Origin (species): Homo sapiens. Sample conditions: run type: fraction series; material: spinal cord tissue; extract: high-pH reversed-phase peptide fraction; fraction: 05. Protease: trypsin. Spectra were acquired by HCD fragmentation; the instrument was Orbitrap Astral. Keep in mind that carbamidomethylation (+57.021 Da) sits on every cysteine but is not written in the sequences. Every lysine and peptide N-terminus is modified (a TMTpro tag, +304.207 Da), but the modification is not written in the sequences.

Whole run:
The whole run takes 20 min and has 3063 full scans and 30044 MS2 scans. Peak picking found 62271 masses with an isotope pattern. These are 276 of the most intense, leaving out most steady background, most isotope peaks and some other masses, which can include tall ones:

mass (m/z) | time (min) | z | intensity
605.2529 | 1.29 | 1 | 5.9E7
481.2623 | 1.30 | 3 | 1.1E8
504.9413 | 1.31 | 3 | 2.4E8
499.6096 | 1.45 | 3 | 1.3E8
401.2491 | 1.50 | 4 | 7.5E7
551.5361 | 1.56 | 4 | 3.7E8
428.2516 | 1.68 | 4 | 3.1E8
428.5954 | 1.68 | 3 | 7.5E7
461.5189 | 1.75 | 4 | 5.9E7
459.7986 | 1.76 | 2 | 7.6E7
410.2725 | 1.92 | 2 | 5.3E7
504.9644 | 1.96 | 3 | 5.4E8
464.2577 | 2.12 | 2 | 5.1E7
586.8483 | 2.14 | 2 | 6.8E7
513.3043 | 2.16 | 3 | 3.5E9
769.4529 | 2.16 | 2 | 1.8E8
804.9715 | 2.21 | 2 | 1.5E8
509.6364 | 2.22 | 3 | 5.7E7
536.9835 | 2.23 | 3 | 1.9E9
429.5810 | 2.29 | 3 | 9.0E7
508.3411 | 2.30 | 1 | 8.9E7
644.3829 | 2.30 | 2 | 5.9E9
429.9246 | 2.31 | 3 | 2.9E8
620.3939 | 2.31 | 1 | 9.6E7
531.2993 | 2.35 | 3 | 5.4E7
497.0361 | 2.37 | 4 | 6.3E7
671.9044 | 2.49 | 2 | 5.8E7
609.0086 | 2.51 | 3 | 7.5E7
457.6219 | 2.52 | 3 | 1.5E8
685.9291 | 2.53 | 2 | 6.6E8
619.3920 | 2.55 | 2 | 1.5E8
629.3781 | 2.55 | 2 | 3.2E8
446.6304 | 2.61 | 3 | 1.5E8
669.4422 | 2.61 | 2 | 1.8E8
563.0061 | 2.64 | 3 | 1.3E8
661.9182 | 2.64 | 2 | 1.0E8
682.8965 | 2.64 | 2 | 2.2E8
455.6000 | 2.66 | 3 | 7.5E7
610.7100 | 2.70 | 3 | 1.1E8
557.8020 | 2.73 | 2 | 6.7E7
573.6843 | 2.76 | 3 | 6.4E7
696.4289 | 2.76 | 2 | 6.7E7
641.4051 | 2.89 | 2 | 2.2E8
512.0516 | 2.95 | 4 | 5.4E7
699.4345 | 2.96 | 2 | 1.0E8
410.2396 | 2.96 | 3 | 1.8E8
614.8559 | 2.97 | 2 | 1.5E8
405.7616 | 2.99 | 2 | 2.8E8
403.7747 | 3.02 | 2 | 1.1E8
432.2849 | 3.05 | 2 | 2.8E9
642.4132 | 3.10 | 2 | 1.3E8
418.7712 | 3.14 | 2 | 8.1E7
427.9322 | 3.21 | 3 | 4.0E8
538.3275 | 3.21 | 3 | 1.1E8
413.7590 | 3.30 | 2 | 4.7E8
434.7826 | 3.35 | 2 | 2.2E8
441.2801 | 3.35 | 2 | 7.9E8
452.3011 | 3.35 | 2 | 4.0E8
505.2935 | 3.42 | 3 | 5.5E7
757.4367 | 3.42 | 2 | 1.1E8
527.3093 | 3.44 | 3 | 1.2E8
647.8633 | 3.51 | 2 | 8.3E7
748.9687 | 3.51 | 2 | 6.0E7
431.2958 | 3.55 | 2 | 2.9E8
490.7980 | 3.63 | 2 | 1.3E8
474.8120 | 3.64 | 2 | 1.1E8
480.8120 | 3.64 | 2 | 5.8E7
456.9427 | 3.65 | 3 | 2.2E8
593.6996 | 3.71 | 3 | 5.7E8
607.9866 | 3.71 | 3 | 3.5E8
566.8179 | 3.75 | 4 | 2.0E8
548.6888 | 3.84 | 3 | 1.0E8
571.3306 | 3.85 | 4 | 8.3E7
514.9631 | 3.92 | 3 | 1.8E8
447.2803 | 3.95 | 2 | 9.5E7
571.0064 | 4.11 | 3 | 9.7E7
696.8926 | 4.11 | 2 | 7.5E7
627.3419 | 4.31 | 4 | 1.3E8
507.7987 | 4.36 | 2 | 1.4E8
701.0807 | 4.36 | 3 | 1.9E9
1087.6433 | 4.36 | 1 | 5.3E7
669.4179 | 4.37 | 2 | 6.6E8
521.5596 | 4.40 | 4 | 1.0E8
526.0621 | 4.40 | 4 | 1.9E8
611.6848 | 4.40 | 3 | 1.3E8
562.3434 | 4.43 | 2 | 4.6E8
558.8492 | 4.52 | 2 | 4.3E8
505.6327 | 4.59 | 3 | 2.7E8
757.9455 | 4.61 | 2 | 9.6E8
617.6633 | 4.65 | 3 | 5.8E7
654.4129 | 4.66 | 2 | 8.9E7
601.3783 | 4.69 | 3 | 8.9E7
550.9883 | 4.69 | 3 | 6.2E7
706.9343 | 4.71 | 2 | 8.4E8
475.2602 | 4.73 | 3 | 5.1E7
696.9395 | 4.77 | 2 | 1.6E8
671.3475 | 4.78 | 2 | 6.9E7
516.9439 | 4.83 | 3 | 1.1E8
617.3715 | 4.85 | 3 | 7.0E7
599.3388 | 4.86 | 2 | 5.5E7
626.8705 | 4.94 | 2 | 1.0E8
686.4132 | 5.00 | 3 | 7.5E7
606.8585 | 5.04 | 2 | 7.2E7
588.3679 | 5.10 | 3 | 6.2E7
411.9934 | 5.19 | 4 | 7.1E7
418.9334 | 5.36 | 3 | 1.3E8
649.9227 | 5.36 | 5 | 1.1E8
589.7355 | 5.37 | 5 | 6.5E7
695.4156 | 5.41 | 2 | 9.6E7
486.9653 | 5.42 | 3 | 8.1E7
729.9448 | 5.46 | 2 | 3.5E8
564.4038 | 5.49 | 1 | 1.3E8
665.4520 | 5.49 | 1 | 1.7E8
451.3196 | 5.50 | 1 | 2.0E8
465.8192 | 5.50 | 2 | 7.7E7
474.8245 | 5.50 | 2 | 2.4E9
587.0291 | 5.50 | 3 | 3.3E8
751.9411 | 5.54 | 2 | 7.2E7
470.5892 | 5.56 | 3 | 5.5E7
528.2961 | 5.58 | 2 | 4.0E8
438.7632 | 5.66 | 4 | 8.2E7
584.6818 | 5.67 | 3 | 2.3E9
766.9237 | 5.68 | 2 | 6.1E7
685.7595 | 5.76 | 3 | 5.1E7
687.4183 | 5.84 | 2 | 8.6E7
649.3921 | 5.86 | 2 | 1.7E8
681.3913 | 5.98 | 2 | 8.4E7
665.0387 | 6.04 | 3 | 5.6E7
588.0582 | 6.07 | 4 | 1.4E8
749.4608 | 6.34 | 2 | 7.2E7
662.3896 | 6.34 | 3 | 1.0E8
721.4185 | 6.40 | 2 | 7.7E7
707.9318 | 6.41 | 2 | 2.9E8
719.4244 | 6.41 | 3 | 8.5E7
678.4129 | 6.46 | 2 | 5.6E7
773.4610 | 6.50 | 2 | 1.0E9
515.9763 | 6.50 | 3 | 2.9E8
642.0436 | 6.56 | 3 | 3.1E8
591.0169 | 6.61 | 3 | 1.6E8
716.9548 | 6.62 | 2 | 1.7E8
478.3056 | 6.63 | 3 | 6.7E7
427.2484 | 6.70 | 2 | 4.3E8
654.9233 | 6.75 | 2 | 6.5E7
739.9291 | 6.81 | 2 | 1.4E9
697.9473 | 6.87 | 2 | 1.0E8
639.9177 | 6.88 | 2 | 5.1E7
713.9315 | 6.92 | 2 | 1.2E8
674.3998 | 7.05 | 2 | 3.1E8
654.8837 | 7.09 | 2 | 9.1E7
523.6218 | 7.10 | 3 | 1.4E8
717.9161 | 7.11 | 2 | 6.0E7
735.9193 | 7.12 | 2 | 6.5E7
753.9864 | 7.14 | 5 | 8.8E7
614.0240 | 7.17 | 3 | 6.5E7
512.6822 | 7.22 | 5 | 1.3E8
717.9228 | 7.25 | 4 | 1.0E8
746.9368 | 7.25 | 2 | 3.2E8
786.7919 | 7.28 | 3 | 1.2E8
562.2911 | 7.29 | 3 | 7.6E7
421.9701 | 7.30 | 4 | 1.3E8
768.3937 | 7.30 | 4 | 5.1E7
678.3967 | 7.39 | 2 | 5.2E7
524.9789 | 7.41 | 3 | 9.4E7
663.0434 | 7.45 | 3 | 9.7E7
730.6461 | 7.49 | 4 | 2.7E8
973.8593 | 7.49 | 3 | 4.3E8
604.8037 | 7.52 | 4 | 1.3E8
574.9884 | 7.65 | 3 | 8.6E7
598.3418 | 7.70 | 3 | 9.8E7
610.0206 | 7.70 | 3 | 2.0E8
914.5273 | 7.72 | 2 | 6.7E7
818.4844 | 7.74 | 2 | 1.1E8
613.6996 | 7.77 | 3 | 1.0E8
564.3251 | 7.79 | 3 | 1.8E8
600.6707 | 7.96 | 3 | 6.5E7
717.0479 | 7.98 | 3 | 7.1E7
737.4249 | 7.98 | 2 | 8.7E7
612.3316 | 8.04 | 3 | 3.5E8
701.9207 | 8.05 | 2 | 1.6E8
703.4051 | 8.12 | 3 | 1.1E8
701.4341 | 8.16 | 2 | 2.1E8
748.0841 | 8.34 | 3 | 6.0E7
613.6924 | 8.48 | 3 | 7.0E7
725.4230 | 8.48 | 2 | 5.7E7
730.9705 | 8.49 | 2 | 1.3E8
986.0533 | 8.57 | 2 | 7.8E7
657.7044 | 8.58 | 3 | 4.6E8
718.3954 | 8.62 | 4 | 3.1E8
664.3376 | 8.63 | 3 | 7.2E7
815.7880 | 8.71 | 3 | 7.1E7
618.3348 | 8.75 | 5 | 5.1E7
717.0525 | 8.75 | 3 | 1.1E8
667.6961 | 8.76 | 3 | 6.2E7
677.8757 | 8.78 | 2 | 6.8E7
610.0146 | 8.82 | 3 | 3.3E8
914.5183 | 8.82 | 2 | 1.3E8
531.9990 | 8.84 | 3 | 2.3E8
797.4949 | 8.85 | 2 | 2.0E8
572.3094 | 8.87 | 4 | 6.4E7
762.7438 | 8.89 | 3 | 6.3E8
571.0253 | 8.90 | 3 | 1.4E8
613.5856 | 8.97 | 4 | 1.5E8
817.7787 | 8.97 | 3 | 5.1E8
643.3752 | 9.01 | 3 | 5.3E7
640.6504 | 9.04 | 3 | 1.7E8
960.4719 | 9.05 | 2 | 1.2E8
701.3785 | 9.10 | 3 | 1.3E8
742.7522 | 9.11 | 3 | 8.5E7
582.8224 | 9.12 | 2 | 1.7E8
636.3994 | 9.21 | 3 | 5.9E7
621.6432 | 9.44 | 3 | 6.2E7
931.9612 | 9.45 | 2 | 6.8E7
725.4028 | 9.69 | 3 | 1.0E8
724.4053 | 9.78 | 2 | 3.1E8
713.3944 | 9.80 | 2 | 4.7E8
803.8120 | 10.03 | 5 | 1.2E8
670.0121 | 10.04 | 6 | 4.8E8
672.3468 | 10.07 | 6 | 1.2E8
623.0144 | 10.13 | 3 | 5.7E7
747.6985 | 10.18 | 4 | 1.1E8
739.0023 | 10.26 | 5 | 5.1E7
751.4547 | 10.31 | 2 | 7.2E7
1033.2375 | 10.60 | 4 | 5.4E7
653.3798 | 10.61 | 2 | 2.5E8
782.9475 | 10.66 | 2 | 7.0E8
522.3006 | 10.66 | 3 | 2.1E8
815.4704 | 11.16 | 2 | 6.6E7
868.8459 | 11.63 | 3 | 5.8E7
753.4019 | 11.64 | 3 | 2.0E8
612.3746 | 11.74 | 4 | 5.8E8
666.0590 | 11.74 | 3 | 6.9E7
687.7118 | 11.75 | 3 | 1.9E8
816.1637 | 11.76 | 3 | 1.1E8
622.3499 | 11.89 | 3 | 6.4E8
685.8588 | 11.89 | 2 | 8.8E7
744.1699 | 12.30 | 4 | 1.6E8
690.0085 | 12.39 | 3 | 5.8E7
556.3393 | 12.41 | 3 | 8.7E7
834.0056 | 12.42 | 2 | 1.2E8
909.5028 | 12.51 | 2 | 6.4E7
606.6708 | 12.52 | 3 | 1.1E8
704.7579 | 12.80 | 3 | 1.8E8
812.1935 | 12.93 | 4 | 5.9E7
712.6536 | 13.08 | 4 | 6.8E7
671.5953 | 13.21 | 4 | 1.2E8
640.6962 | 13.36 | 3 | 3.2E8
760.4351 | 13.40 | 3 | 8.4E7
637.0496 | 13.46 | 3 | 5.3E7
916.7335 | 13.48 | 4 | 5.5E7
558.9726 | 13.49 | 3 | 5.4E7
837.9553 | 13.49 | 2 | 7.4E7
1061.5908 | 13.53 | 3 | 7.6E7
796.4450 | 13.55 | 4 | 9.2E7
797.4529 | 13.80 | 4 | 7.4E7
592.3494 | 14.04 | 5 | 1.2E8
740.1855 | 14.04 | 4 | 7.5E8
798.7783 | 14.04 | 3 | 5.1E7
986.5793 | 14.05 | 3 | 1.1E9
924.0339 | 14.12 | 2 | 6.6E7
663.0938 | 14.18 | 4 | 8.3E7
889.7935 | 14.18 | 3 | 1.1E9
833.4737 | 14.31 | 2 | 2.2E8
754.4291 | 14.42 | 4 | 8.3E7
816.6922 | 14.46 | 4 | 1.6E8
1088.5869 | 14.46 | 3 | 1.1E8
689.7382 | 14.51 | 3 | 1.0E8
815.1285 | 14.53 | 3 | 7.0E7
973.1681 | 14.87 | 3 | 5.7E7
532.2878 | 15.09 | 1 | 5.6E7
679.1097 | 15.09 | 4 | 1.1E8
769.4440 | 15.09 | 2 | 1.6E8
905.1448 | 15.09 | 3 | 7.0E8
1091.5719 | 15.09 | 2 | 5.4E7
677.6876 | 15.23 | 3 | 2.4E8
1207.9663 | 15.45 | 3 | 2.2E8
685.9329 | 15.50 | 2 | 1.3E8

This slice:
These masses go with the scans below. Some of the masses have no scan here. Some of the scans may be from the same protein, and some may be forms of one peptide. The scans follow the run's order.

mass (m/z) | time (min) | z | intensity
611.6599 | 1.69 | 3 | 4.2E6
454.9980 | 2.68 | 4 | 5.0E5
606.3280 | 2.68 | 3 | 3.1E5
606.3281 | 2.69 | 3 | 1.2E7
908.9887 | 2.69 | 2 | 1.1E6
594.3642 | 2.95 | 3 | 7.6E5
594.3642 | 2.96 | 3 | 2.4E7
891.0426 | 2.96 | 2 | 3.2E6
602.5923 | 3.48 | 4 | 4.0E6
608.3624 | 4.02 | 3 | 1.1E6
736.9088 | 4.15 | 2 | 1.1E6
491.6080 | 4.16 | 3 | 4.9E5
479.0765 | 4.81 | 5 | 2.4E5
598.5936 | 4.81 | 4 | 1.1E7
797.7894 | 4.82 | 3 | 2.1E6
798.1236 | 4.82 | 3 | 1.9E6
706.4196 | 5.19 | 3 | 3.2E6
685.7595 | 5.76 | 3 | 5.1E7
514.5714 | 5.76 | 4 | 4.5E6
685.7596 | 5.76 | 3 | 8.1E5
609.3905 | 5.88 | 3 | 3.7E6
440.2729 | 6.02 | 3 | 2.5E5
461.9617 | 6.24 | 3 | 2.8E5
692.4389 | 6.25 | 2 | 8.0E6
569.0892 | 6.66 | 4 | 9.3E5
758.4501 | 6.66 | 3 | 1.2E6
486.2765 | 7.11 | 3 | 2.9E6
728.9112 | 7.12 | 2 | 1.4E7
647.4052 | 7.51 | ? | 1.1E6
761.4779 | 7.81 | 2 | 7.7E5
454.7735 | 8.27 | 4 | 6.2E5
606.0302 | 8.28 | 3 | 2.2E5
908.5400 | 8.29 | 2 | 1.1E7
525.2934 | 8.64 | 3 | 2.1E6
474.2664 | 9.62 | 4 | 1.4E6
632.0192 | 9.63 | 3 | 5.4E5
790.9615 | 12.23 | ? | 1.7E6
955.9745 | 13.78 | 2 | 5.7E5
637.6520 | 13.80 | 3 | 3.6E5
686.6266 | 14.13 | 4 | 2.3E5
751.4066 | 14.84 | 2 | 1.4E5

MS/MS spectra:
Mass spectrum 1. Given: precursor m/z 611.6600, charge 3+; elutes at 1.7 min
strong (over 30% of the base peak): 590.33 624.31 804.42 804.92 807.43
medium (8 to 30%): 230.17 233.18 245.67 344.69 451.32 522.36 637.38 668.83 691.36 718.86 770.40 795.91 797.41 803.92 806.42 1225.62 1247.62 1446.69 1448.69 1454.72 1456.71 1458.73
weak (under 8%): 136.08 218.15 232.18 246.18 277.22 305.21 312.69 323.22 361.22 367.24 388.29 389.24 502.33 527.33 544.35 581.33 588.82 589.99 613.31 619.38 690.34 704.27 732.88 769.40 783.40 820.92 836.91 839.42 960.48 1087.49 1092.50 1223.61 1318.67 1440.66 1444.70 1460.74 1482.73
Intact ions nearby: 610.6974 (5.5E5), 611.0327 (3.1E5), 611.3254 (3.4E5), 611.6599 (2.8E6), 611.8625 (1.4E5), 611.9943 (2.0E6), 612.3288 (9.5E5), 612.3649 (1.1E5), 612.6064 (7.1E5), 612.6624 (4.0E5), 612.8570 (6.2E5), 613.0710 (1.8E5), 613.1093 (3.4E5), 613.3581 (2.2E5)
Peptide matches:
1. M(+15.99)RPPAYCDAK (90%)
Source protein: Annexin A6 (ANXA6, P08133)
What each peak is: 136.08: immonium Y | 305.21: tag ion | 344.69: b3-NH3^2 | 451.32: y1 | 522.36: y2 | 544.35: b2-CH4SO | 590.33: precursor-CH4SO^3 | 613.31: y8^2 | 637.38: y3 | 691.36: y9^2 | 797.41: y4 | 960.48: y5 | 1225.62: y8 | 1247.62: b8-CH4SO

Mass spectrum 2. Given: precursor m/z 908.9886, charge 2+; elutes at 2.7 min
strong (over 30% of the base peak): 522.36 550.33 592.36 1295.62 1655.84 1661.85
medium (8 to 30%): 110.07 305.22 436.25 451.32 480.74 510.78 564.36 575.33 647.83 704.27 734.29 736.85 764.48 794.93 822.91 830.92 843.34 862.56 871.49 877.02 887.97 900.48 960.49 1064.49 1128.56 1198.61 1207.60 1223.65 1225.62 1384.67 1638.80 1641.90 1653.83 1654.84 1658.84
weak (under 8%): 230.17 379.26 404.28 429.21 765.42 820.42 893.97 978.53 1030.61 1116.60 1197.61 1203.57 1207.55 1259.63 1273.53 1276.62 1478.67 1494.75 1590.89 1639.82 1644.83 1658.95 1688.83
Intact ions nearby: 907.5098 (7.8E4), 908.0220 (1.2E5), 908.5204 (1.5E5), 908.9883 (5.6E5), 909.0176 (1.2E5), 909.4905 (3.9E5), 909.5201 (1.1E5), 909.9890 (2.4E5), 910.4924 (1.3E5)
Compared with scan 1, the neutral mass is about 16.00 Da lighter. The peaks in common include that scan's y1, y2 and y8.
Peptide matches:
1. MRPPAYCDAK (99%)
Source protein: Annexin A6 (ANXA6, P08133)
What each peak is: 305.22: tag ion | 429.21: internal PPAY | 436.25: b1 | 451.32: y1 | 480.74: y5^2 | 510.78: b6^2 | 522.36: y2 | 564.36: a2 | 575.33: b2-NH3 | 592.36: b2 | 704.27: internal PPAYCD | 900.48: precursor-NH3^2 | 1128.56: y7 | 1207.60: y8-H2O | 1225.62: y8 | 1295.62: b8

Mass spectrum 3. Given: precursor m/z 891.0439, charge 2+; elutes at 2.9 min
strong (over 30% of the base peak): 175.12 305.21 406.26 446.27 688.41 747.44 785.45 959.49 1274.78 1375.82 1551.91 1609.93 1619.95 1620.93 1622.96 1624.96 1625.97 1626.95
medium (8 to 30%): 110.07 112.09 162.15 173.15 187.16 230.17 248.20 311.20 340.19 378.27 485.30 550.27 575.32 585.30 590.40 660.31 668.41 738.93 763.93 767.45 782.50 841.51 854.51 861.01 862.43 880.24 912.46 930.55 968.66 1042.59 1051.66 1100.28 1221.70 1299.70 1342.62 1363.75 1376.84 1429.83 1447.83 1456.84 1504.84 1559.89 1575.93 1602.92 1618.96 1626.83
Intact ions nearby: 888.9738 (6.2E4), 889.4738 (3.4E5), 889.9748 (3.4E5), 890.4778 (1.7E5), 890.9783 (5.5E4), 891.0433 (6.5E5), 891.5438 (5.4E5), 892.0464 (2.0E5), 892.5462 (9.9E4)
Peptide matches:
1. TTGKPIEASIR (99%)
Source protein: Annexin A6 (ANXA6, P08133)
What each peak is: 112.09: immonium R-NH3 | 175.12: y1 | 305.21: tag ion | 340.19: internal PIE | 378.27: a1 | 406.26: b1 | 446.27: y4 | 575.32: y5 | 668.41: b7^2 | 688.41: y6 | 738.93: b9-NH3^2 | 747.44: b9^2 | 767.45: y7-H2O | 785.45: y7 | 1274.78: y9 | 1375.82: y10

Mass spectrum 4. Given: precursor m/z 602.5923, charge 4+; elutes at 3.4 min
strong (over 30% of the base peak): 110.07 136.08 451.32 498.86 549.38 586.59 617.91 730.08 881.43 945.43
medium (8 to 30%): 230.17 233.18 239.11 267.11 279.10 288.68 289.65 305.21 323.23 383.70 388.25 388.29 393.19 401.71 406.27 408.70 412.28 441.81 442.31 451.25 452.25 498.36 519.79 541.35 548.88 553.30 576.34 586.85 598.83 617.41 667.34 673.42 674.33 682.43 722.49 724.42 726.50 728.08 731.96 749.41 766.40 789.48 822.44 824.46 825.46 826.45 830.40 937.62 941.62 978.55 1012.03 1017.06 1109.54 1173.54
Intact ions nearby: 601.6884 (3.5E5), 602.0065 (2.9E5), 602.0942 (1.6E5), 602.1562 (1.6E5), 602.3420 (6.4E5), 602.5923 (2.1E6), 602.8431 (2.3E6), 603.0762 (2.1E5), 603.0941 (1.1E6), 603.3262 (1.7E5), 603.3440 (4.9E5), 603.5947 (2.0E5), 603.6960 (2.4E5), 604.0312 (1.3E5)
Peptide matches:
1. M(+15.99)TNYDVEHTIKK (99%)
Source protein: Annexin A6 (ANXA6, P08133)
What each peak is: 110.07: immonium H | 136.08: immonium Y | 239.11: internal HT | 267.11: internal EH | 279.10: internal YD | 305.21: tag ion | 412.28: y5^3 | 442.31: y2^2 | 451.32: y1 | 452.25: b1 | 498.86: y3^2 | 549.38: y4^2 | 553.30: b2 | 586.59: precursor-CH4SO^4 | 586.85: precursor-CH4SO^4 M+1 | 617.91: y5^2 | 667.34: b3 | 673.42: y6-H2O^2 | 682.43: y6^2 | 731.96: y7^2 | 766.40: b4-CH4SO | 789.48: y8^2 | 830.40: b4 | 881.43: b5-CH4SO | 945.43: b5 | 978.55: y11^2 | 1109.54: b7-CH4SO | 1173.54: b7

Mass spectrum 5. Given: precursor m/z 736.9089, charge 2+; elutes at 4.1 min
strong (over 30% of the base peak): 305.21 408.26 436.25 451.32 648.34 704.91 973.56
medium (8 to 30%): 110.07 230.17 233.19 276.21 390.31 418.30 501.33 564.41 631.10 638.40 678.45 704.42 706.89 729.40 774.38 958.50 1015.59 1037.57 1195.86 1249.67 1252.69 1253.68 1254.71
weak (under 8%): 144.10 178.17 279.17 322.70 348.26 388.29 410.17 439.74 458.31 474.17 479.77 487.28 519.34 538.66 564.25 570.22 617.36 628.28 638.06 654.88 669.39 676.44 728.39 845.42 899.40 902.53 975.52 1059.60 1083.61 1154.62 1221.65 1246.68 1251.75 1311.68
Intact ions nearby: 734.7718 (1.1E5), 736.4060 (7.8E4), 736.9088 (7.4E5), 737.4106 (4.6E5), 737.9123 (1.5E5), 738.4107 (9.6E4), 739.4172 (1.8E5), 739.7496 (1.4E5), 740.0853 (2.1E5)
Peptide matches:
1. MPDM(+15.99)NIK (95%)
Source protein: Neuroblast differentiation-associated protein AHNAK (AHNAK, Q09666)
What each peak is: 305.21: tag ion | 408.26: a1 | 436.25: b1 | 451.32: y1 | 474.17: internal PDM(+15.99)N | 564.41: y2 | 648.34: b3 | 678.45: y3 | 704.91: precursor-CH4SO^2 | 728.39: precursor-NH3^2 | 958.50: b6-CH4SO | 973.56: y6-CH4SO | 1037.57: y6

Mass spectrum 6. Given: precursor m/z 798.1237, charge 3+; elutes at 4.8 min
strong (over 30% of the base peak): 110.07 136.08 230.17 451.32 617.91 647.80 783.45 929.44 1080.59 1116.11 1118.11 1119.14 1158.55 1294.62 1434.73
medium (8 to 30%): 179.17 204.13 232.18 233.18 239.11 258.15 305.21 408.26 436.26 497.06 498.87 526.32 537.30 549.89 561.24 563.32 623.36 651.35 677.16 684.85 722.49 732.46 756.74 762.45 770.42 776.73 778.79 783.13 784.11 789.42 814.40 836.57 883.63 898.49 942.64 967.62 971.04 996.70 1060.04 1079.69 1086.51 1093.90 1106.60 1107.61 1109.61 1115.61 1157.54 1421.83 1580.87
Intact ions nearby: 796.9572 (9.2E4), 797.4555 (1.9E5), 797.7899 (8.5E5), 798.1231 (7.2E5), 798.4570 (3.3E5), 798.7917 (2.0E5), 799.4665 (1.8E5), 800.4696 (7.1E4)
Peptide matches:
1. MTNYDVEHTIKK with an M+1 precursor (99%)
Source protein: Annexin A6 (ANXA6, P08133)
What each peak is: 110.07: immonium H | 136.08: immonium Y | 305.21: tag ion | 408.26: a1 | 436.26: b1 | 451.32: y1 | 498.87: y3^2 | 537.30: b2 | 617.91: y5^2 | 623.36: a3 | 647.80: b8^2 | 651.35: b3 | 814.40: b4 | 883.63: y2 | 929.44: b5 | 971.04: b11^2 | 996.70: y3 | 1157.54: b7 | 1158.55: b7 M+1 | 1294.62: b8

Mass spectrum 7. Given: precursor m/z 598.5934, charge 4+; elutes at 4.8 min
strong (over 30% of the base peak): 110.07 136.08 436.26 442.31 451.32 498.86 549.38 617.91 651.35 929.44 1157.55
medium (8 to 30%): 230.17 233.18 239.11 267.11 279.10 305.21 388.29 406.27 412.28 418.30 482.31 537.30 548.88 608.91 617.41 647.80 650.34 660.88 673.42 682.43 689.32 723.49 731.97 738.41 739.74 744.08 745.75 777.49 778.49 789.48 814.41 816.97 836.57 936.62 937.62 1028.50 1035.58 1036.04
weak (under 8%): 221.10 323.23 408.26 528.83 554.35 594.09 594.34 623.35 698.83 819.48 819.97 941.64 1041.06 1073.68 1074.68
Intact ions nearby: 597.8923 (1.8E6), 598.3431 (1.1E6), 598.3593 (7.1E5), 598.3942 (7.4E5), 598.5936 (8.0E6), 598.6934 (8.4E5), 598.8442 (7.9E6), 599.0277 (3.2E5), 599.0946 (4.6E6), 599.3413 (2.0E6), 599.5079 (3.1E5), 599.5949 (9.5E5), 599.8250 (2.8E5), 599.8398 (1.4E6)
Against scan 4, the neutral mass is about 16.00 Da lighter. The peaks in common include that scan's y2^2, y3^2, y4^2, y5^2, y5^3, y6^2, y7^2 and y8^2. Moved by the same mass: that scan's b1 to 436.26, b2 to 537.30, b3 to 651.35, b4 to 814.41, b5 to 929.44.
Peptide matches:
1. MTNYDVEHTIKK (99%)
Source protein: Annexin A6 (ANXA6, P08133)
What each peak is: 110.07: immonium H | 136.08: immonium Y | 221.10: internal HT-H2O | 239.11: internal HT | 267.11: internal EH | 279.10: internal YD | 305.21: tag ion | 408.26: a1 | 412.28: y5^3 | 436.26: b1 | 442.31: y2^2 | 451.32: y1 | 498.86: y3^2 | 537.30: b2 | 549.38: y4^2 | 594.09: precursor-H2O^4 | 594.34: precursor-NH3^4 | 608.91: y5-H2O^2 | 617.91: y5^2 | 623.35: a3 | 647.80: b8^2 | 651.35: b3 | 673.42: y6-H2O^2 | 682.43: y6^2 | 689.32: b9-H2O^2 | 731.97: y7^2 | 789.48: y8^2 | 814.41: b4 | 929.44: b5 | 1028.50: b6 | 1157.55: b7

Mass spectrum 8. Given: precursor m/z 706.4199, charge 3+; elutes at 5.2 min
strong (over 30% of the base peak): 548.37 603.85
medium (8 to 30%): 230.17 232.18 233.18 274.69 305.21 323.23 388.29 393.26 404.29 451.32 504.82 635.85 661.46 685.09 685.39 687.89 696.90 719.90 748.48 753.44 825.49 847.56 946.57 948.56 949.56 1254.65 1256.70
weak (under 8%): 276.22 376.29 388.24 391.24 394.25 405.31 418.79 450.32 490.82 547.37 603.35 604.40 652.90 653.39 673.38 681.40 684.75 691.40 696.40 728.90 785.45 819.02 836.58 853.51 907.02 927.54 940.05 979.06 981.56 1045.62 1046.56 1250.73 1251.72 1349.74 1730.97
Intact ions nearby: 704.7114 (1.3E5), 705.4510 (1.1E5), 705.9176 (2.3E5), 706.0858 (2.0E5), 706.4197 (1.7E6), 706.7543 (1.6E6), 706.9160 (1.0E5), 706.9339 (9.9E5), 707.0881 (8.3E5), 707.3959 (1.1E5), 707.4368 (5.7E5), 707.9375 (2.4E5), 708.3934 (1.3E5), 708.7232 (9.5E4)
Peptide matches:
1. VKGDM(+15.99)DVSLPK (99%)
Source protein: Neuroblast differentiation-associated protein AHNAK (AHNAK, Q09666)
What each peak is: 274.69: y2^2 | 305.21: tag ion | 376.29: a1 | 404.29: b1 | 418.79: b2^2 | 451.32: y1 | 504.82: b4^2 | 548.37: y2 | 635.85: b6^2 | 661.46: y3 | 685.09: precursor-CH4SO^3 | 685.39: b7^2 | 719.90: b8-H2O^2 | 728.90: b8^2 | 748.48: y4 | 785.45: b9^2 | 836.58: b2 | 847.56: y5 | 1045.62: y7-CH4SO

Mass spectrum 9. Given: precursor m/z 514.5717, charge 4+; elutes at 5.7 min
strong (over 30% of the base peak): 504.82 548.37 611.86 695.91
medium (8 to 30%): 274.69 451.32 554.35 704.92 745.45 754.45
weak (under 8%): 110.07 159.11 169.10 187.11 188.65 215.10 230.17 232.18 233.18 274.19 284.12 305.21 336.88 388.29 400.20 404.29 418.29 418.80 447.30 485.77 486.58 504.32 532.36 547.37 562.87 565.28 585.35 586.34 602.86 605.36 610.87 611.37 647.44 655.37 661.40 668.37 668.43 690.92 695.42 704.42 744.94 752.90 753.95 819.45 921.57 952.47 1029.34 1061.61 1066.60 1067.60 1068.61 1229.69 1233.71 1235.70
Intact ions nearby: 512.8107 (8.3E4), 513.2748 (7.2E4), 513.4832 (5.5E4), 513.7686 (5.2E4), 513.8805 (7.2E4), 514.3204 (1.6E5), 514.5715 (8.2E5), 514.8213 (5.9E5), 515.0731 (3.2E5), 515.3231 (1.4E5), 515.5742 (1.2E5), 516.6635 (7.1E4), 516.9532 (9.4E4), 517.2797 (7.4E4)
Peptide matches:
1. VKGDVDVSVPK (99%)
Source protein: Neuroblast differentiation-associated protein AHNAK (AHNAK, Q09666)
What each peak is: 159.11: internal VS-CO | 169.10: internal VS-H2O | 187.11: internal VS | 215.10: internal DV | 274.69: y2^2 | 305.21: tag ion | 418.80: b2^2 | 447.30: b3^2 | 451.32: y1 | 504.82: b4^2 | 548.37: y2 | 554.35: b5^2 | 602.86: b6-H2O^2 | 605.36: internal KGD | 611.86: b6^2 | 647.44: y3 | 661.40: b7^2 | 695.91: b8-H2O^2 | 704.42: internal KGDV | 704.92: b8^2 | 745.45: b9-H2O^2 | 754.45: b9^2

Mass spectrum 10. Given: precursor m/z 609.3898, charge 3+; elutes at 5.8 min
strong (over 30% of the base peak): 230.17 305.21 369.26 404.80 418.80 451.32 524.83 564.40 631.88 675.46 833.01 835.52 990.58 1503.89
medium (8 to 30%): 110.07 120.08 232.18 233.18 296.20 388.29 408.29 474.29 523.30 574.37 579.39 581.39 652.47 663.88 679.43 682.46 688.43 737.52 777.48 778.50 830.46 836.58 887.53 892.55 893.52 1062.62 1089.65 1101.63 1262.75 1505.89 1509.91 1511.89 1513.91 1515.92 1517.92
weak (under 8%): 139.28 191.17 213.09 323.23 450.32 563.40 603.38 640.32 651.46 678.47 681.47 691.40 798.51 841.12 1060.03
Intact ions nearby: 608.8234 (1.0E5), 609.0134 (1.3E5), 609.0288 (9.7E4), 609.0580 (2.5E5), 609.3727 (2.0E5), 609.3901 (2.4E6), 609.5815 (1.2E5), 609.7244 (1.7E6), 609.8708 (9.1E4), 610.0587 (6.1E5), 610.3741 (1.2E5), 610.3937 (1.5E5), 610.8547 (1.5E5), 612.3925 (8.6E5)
Peptide matches:
1. KVPDVDIK (99%)
Source protein: Neuroblast differentiation-associated protein AHNAK (AHNAK, Q09666) (or a close relative)
What each peak is: 213.09: internal PD | 305.21: tag ion | 369.26: b1^2 | 418.80: b2^2 | 451.32: y1 | 524.83: b4^2 | 564.40: y2 | 574.37: b5^2 | 603.38: precursor-H2O^3 | 631.88: b6^2 | 679.43: y3 | 688.43: b7^2 | 737.52: b1 | 778.50: y4 | 836.58: b2 | 893.52: y5 | 990.58: y6 | 1089.65: y7 | 1262.75: b6

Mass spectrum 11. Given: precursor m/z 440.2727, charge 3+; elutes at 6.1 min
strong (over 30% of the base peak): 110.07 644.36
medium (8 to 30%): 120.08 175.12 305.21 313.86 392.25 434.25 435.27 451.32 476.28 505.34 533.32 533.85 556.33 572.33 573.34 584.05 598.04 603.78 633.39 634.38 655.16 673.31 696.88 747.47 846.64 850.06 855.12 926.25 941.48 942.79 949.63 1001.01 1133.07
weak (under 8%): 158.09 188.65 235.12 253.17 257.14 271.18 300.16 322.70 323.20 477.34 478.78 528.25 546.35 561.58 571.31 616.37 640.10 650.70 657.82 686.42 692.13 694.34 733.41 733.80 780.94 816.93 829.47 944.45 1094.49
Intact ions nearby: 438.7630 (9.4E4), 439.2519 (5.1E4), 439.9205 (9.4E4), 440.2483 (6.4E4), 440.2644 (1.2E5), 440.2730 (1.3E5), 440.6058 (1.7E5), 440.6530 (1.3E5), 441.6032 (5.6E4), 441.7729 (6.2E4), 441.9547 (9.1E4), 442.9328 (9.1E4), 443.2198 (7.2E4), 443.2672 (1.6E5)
Peptide matches:
1. SIQLPTTVR (90%)
Source protein: Aminopeptidase N (ANPEP, P15144)
What each peak is: 158.09: y1-NH3 | 175.12: y1 | 305.21: tag ion | 392.25: b1 | 476.28: y4 | 477.34: a2 | 505.34: b2 | 573.34: y5 | 616.37: b3-NH3 | 633.39: b3 | 686.42: y6

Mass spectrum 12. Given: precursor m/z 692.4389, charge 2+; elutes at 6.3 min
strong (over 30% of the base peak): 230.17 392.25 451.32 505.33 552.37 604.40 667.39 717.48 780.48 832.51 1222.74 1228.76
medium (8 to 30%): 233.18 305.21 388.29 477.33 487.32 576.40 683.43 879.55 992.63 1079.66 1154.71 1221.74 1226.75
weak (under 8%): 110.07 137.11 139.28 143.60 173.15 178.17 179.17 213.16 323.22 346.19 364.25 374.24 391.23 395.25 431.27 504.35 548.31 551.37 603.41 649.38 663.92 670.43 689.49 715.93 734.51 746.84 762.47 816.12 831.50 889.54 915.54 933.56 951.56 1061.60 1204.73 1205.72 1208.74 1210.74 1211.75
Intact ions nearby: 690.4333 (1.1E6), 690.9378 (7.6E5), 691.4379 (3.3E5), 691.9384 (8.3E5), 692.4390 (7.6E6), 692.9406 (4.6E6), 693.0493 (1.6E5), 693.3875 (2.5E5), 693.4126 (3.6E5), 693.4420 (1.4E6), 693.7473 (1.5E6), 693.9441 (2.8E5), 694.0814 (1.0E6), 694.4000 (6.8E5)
Peptide matches:
1. SLVLDTK (99%)
Source protein: Leukotriene A-4 hydrolase (LTA4H, P09960)
What each peak is: 213.16: internal LV | 305.21: tag ion | 364.25: a1 | 392.25: b1 | 431.27: y5-H2O^2 | 451.32: y1 | 477.33: a2 | 487.32: b2-H2O | 505.33: b2 | 552.37: y2 | 576.40: a3 | 604.40: b3 | 649.38: y3-H2O | 667.39: y3 | 683.43: precursor-H2O^2 | 689.49: a4 | 717.48: b4 | 762.47: y4-H2O | 780.48: y4 | 832.51: b5 | 879.55: y5 | 915.54: b6-H2O | 933.56: b6 | 992.63: y6

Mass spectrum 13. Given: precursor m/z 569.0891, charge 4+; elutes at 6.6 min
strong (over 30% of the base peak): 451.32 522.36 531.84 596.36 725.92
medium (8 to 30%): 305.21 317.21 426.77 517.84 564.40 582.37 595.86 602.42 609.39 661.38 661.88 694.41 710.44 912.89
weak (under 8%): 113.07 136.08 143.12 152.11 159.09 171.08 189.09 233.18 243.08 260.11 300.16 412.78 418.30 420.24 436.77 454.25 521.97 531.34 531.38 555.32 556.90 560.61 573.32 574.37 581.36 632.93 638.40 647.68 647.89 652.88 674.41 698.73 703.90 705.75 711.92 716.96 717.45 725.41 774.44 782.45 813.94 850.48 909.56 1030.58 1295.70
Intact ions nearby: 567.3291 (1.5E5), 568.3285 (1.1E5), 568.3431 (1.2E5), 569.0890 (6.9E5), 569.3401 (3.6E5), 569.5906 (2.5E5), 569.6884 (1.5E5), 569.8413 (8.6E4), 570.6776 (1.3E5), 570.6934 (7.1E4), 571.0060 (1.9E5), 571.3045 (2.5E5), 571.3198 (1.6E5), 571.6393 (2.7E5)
Peptide matches:
1. DKPIEMQLTSAK (99%)
Source protein: Armadillo repeat-containing protein 8 (ARMC8, Q8IUR7)
What each peak is: 171.08: internal TS-H2O | 189.09: internal TS | 260.11: internal MQ | 305.21: tag ion | 420.24: b1 | 426.77: b2^2 | 451.32: y1 | 522.36: y2 | 531.84: b4^2 | 596.36: b5^2 | 609.39: y3 | 652.88: b6-H2O^2 | 661.88: b6^2 | 710.44: y4 | 725.92: b7^2 | 782.45: b8^2

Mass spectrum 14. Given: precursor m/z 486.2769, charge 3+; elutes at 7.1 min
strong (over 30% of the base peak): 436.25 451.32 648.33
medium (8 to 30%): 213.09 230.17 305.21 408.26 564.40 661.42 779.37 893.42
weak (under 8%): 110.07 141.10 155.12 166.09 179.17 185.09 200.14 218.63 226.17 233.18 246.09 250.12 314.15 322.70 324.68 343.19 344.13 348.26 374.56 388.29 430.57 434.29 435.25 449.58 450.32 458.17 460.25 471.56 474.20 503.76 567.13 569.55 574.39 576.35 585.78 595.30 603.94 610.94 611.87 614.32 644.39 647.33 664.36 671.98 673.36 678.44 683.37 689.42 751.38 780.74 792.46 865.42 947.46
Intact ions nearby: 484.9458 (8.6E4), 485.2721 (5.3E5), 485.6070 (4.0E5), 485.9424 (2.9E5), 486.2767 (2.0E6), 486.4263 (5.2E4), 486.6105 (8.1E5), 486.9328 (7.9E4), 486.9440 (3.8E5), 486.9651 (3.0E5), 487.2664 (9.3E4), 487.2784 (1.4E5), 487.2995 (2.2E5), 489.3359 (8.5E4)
Compared with scan 5, this peptide measures about 15.99 Da lighter. Shared peaks include scan 5's b1, b3, y1, y2 and y3.
Peptide matches:
1. MPDMNIK (98%)
Source protein: Neuroblast differentiation-associated protein AHNAK (AHNAK, Q09666)
What each peak is: 185.09: internal PD-CO | 213.09: internal PD | 246.09: internal MN | 305.21: tag ion | 344.13: internal PDM | 408.26: a1 | 434.29: y1-NH3 | 436.25: b1 | 451.32: y1 | 458.17: internal PDMN | 474.20: internal DMNI | 564.40: y2 | 648.33: b3 | 661.42: y3-NH3 | 678.44: y3 | 751.38: a4 | 779.37: b4 | 792.46: y4-NH3 | 865.42: a5 | 893.42: b5

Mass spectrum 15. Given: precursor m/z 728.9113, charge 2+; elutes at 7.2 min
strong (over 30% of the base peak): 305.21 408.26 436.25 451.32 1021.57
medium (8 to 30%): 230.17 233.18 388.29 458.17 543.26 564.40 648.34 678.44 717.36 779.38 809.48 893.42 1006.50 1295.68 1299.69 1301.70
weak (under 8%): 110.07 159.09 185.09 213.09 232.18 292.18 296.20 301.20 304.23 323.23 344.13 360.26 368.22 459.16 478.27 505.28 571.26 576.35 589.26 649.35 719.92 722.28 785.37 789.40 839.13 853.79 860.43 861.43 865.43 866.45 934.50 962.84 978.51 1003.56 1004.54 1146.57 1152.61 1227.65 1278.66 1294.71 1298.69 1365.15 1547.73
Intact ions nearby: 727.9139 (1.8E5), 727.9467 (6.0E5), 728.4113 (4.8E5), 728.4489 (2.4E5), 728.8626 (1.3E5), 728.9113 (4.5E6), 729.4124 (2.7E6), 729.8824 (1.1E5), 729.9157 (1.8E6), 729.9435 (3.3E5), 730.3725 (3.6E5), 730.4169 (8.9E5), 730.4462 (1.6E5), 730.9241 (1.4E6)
Same neutral mass as scan 14, in a different charge state and at about the same time. Shared peaks include that scan's b1, b3, b4, b5, y1, y2 and y3.
Peptide matches:
1. MPDMNIK (98%)
Source protein: Neuroblast differentiation-associated protein AHNAK (AHNAK, Q09666)
What each peak is: 185.09: internal PD-CO | 213.09: internal PD | 305.21: tag ion | 344.13: internal PDM | 408.26: a1 | 436.25: b1 | 451.32: y1 | 458.17: internal PDMN | 564.40: y2 | 571.26: internal PDMNI | 648.34: b3 | 678.44: y3 | 779.38: b4 | 809.48: y4 | 893.42: b5 | 978.51: a6 | 1003.56: y6-H2O | 1004.54: y6-NH3 | 1006.50: b6 | 1021.57: y6

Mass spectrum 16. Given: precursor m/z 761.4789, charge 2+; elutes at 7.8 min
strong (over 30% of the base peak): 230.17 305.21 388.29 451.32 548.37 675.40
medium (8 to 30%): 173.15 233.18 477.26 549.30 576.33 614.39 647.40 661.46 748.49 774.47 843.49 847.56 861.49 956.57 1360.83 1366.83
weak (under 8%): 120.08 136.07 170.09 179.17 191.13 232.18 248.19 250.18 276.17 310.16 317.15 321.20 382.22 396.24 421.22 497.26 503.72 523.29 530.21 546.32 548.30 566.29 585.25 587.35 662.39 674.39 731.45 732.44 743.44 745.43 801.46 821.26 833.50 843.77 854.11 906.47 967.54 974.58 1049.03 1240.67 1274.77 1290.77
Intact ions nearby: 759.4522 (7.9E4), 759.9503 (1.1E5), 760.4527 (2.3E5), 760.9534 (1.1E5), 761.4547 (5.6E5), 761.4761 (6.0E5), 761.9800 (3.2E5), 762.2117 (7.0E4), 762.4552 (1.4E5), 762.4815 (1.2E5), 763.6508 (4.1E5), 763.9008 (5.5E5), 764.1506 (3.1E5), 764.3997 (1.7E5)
Peptide matches:
1. GDVVVSLPK (99%)
Source protein: Neuroblast differentiation-associated protein AHNAK (AHNAK, Q09666)
What each peak is: 305.21: tag ion | 451.32: y1 | 477.26: b2 | 548.37: y2 | 576.33: b3 | 647.40: a4 | 661.46: y3 | 675.40: b4 | 731.45: y4-NH3 | 748.49: y4 | 774.47: b5 | 833.50: a6 | 843.49: b6-H2O | 847.56: y5 | 861.49: b6 | 956.57: b7-H2O | 974.58: b7

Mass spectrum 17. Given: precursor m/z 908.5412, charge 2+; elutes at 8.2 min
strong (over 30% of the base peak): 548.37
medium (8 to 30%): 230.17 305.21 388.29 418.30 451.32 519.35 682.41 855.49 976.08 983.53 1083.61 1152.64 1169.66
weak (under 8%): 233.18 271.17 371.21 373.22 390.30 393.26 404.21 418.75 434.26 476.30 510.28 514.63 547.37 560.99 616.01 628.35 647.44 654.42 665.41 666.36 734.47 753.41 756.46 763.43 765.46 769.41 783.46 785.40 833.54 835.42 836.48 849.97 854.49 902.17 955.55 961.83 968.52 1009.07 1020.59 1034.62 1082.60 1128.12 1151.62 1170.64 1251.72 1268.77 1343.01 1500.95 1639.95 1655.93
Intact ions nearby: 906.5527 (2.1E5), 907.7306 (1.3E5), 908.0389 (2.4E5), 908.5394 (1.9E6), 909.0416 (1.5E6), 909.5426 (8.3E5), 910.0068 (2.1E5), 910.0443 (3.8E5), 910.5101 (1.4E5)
Peptide matches:
1. LTYTAEVSVPK (99%)
Source protein: Leukotriene A-4 hydrolase (LTA4H, P09960)
What each peak is: 305.21: tag ion | 390.30: a1 | 418.30: b1 | 451.32: y1 | 519.35: b2 | 548.37: y2 | 647.44: y3 | 654.42: a3 | 682.41: b3 | 734.47: y4 | 783.46: b4 | 833.54: y5 | 836.48: b5-H2O | 854.49: b5 | 983.53: b6 | 1082.60: b7 | 1151.62: b8-H2O

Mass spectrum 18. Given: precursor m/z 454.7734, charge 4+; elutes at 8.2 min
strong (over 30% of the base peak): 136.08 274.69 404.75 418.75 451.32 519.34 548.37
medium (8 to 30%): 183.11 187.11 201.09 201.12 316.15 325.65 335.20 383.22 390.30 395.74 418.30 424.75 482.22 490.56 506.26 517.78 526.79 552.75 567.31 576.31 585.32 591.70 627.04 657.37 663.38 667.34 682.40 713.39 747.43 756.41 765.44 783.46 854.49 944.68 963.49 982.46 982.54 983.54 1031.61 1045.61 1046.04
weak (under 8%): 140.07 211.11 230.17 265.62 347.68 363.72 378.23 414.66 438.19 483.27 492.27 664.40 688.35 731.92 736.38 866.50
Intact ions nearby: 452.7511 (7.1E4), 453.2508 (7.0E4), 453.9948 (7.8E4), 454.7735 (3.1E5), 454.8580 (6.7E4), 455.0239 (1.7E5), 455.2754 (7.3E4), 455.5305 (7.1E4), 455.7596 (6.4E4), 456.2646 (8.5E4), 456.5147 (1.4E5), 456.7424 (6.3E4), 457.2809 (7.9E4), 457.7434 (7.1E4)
The same neutral mass as scan 17, at another charge and at about the same time. The peaks in common include that scan's b1, b2, b3, b4, b5, b6, y1 and y2.
Peptide matches:
1. LTYTAEVSVPK (99%)
Source protein: Leukotriene A-4 hydrolase (LTA4H, P09960)
What each peak is: 136.08: immonium Y | 187.11: internal VS | 201.09: internal AE | 274.69: y2^2 | 316.15: internal EVS | 383.22: internal VSVP | 390.30: a1 | 418.30: b1 | 451.32: y1 | 519.34: b2 | 548.37: y2 | 664.40: b3-H2O | 682.40: b3 | 765.44: b4-H2O | 783.46: b4 | 854.49: b5 | 983.54: b6

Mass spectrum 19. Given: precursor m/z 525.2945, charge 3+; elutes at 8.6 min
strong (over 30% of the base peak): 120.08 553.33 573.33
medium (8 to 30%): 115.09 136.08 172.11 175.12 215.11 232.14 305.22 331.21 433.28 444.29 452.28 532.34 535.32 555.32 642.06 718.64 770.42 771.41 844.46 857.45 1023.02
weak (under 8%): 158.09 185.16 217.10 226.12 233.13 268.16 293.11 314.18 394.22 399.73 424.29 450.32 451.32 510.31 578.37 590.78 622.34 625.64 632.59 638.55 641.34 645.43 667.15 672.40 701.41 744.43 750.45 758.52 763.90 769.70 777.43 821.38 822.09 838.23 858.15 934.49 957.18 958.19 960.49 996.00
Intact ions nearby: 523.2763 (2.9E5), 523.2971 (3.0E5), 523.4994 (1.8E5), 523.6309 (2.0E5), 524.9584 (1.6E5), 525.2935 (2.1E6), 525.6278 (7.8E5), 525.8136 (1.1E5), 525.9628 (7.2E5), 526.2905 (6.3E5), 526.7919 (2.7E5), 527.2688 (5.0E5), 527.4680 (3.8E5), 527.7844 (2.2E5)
Peptide matches:
1. FTFSGRELVGR with an M+1 precursor (90%)
Source protein: Neuroblast differentiation-associated protein AHNAK (AHNAK, Q09666)
What each peak is: 120.08: immonium F | 158.09: y1-NH3 | 175.12: y1 | 215.11: y2-NH3 | 232.14: y2 | 305.22: tag ion | 314.18: y3-NH3 | 331.21: y3 | 424.29: a1 | 444.29: y4 | 452.28: b1 | 535.32: b2-H2O | 553.33: b2 | 555.32: y5-H2O | 573.33: y5 | 672.40: a3 | 844.46: b5

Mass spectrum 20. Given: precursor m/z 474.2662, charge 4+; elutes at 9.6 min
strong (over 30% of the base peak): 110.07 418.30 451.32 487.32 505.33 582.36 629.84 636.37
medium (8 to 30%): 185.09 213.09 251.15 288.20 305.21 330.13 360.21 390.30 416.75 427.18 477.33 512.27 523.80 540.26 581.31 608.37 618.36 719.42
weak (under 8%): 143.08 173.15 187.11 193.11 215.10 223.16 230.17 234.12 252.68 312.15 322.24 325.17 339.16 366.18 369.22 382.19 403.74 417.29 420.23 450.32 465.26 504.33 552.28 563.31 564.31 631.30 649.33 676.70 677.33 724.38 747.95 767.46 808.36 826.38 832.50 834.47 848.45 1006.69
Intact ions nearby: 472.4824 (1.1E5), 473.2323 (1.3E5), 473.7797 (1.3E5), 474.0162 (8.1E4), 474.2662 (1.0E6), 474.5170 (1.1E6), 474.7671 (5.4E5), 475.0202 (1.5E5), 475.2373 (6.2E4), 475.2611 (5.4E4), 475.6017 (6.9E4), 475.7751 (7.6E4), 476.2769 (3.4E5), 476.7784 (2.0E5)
Peptide matches:
1. ISMPDVDLHMK (99%)
Source protein: Neuroblast differentiation-associated protein AHNAK (AHNAK, Q09666)
What each peak is: 110.07: immonium H | 185.09: internal PD-CO | 187.11: internal DV-CO | 213.09: internal PD | 215.10: internal DV | 223.16: internal LH-CO | 251.15: internal LH | 305.21: tag ion | 312.15: internal PDV | 330.13: internal DVD | 360.21: y3^2 | 366.18: internal DLH | 382.19: internal LHM | 390.30: a1 | 416.75: y4^2 | 418.30: b1 | 420.23: y8^3 | 427.18: internal PDVD | 451.32: y1 | 465.26: y5-H2O^2 | 477.33: a2 | 487.32: b2-H2O | 505.33: b2 | 523.80: y6^2 | 540.26: internal PDVDL | 581.31: y7^2 | 582.36: y2 | 608.37: a3 | 618.36: b3-H2O | 629.84: y8^2 | 636.37: b3 | 677.33: internal PDVDLH | 719.42: y3 | 832.50: y4 | 848.45: b5

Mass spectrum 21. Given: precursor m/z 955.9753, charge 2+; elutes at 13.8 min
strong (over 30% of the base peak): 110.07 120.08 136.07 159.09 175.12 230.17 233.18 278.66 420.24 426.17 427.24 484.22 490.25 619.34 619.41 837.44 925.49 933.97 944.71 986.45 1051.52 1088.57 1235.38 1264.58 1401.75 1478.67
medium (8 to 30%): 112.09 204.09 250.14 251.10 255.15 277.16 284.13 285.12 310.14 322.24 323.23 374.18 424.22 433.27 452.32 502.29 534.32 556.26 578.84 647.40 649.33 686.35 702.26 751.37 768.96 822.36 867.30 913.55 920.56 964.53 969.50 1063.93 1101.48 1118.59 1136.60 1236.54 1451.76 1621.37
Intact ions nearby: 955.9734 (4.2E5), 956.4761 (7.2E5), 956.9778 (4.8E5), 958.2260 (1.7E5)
Peptide matches:
1. QTLYDYFWWER (99%)
Source protein: Ceramide synthase 2 (CERS2, Q96G23)
What each peak is: 112.09: immonium R-NH3 | 120.08: immonium F | 136.07: immonium Y | 159.09: immonium W | 175.12: y1 | 426.17: internal DYF | 433.27: b1 | 534.32: b2 | 619.41: a3 | 647.40: b3 | 925.49: b5 | 986.45: y6 | 1101.48: y7 | 1478.67: y10

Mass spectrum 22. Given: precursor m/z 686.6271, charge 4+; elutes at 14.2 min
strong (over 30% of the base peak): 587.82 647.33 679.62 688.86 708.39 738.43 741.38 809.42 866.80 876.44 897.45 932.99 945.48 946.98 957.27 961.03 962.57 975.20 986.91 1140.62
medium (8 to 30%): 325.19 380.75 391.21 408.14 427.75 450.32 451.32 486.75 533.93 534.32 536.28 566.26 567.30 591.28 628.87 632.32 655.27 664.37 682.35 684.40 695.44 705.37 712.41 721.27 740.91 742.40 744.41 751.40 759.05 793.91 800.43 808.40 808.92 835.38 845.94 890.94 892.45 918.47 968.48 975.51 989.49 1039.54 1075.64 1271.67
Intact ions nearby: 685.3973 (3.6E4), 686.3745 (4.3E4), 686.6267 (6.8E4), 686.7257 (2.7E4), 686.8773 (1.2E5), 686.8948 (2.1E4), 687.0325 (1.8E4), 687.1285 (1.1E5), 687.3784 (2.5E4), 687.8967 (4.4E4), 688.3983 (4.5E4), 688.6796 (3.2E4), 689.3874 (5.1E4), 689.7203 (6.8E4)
Peptide matches:
1. AGTLIMALHDSSDYLLESAK (90%)
Source protein: Ceramide synthase 2 (CERS2, Q96G23)
What each peak is: 451.32: y1 | 534.32: b3 | 664.37: b10^2 | 738.43: y4 | 742.40: b12-H2O^2 | 751.40: b12^2 | 808.92: b13^2 | 918.47: y14-NH3^2 | 946.98: b15^2 | 962.57: b7 | 1075.64: b8

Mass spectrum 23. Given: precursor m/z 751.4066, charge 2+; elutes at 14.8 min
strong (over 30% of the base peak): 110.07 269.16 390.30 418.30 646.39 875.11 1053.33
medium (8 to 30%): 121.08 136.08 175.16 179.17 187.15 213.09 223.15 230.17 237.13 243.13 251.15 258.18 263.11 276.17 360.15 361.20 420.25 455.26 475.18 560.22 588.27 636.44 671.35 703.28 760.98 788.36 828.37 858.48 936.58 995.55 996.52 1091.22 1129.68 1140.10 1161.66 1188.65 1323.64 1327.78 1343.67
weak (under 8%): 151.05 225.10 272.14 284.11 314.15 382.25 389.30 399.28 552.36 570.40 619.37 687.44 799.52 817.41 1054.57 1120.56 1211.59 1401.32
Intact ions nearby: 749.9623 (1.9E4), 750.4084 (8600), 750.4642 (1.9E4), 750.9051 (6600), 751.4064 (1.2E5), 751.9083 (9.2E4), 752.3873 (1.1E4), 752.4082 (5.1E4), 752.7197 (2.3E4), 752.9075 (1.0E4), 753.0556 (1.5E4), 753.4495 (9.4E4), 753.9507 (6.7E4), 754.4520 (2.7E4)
Peptide matches:
1. IPMPDFDLHL (98%)
Source protein: Neuroblast differentiation-associated protein AHNAK (AHNAK, Q09666)
What each peak is: 110.07: immonium H | 251.15: y2-H2O | 269.16: y2 | 360.15: internal PDF | 382.25: y3 | 390.30: a1 | 418.30: b1 | 475.18: internal PDFD | 588.27: internal PDFDL | 646.39: b3 | 703.28: internal PMPDFD | 858.48: b5 | 1120.56: b7

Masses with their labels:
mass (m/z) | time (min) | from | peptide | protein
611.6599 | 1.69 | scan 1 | M(+15.99)RPPAYCDAK | ANXA6
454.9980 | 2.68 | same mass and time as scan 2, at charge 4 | MRPPAYCDAK | ANXA6
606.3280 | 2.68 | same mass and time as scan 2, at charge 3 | MRPPAYCDAK | ANXA6
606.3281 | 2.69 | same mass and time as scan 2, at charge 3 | MRPPAYCDAK | ANXA6
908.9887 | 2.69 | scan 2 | MRPPAYCDAK | ANXA6
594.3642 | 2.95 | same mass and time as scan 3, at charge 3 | TTGKPIEASIR | ANXA6
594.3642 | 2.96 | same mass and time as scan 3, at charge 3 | TTGKPIEASIR | ANXA6
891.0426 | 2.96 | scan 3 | TTGKPIEASIR | ANXA6
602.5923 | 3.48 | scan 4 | M(+15.99)TNYDVEHTIKK | ANXA6
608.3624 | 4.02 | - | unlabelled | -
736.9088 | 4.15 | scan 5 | MPDM(+15.99)NIK | AHNAK
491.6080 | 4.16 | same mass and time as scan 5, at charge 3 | MPDM(+15.99)NIK | AHNAK
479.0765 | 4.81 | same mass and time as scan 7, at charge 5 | MTNYDVEHTIKK | ANXA6
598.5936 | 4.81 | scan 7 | MTNYDVEHTIKK | ANXA6
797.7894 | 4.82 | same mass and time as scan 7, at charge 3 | MTNYDVEHTIKK | ANXA6
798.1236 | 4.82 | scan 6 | MTNYDVEHTIKK with an M+1 precursor | ANXA6
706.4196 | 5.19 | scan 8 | VKGDM(+15.99)DVSLPK | AHNAK
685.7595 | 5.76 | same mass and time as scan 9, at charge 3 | VKGDVDVSVPK | AHNAK
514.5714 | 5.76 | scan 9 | VKGDVDVSVPK | AHNAK
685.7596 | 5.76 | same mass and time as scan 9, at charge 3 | VKGDVDVSVPK | AHNAK
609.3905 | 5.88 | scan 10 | KVPDVDIK | AHNAK (or a close relative)
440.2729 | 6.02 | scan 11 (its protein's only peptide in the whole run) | SIQLPTTVR | ANPEP (rests on one peptide)
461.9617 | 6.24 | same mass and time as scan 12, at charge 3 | SLVLDTK | LTA4H
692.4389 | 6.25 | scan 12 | SLVLDTK | LTA4H
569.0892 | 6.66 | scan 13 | DKPIEMQLTSAK | ARMC8
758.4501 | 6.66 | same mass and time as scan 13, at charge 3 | DKPIEMQLTSAK | ARMC8
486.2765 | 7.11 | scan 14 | MPDMNIK | AHNAK
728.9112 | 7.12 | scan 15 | MPDMNIK | AHNAK
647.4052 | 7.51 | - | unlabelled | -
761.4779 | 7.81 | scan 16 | GDVVVSLPK | AHNAK
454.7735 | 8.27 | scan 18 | LTYTAEVSVPK | LTA4H
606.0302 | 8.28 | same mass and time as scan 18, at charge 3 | LTYTAEVSVPK | LTA4H
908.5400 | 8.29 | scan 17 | LTYTAEVSVPK | LTA4H
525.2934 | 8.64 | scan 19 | FTFSGRELVGR with an M+1 precursor | AHNAK
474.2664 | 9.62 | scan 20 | ISMPDVDLHMK | AHNAK
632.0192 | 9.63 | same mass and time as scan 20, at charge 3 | ISMPDVDLHMK | AHNAK
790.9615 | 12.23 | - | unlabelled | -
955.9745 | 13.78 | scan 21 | QTLYDYFWWER | CERS2
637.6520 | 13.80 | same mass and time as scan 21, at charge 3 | QTLYDYFWWER | CERS2
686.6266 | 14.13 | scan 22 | AGTLIMALHDSSDYLLESAK | CERS2
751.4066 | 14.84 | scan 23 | IPMPDFDLHL | AHNAK

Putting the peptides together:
- Scans 1, 2, 3, 4, 6 and 7: 3 peptides of Annexin A6 (ANXA6, P08133). These scans cover residues 90-99, 221-231 and 569-580 of its 673 residues.
- Scans 5, 8, 9, 10, 14, 15, 16, 19, 20 and 23: 8 peptides of Neuroblast differentiation-associated protein AHNAK (AHNAK, Q09666). These scans cover residues 946-956, 1209-1219, 1353-1360, 2963-2972, 3105-3115, 3533-3539, 3687-3695 and 5666-5676 of its 5890 residues. 1 of the peptides could also come from a close relative.
- Scans 12, 17 and 18: 2 peptides of Leukotriene A-4 hydrolase (LTA4H, P09960). These scans cover residues 52-58 and 155-165 of its 611 residues.
- Scans 21 and 22: 2 peptides of Ceramide synthase 2 (CERS2, Q96G23). These scans cover residues 3-13 and 231-250 of its 380 residues.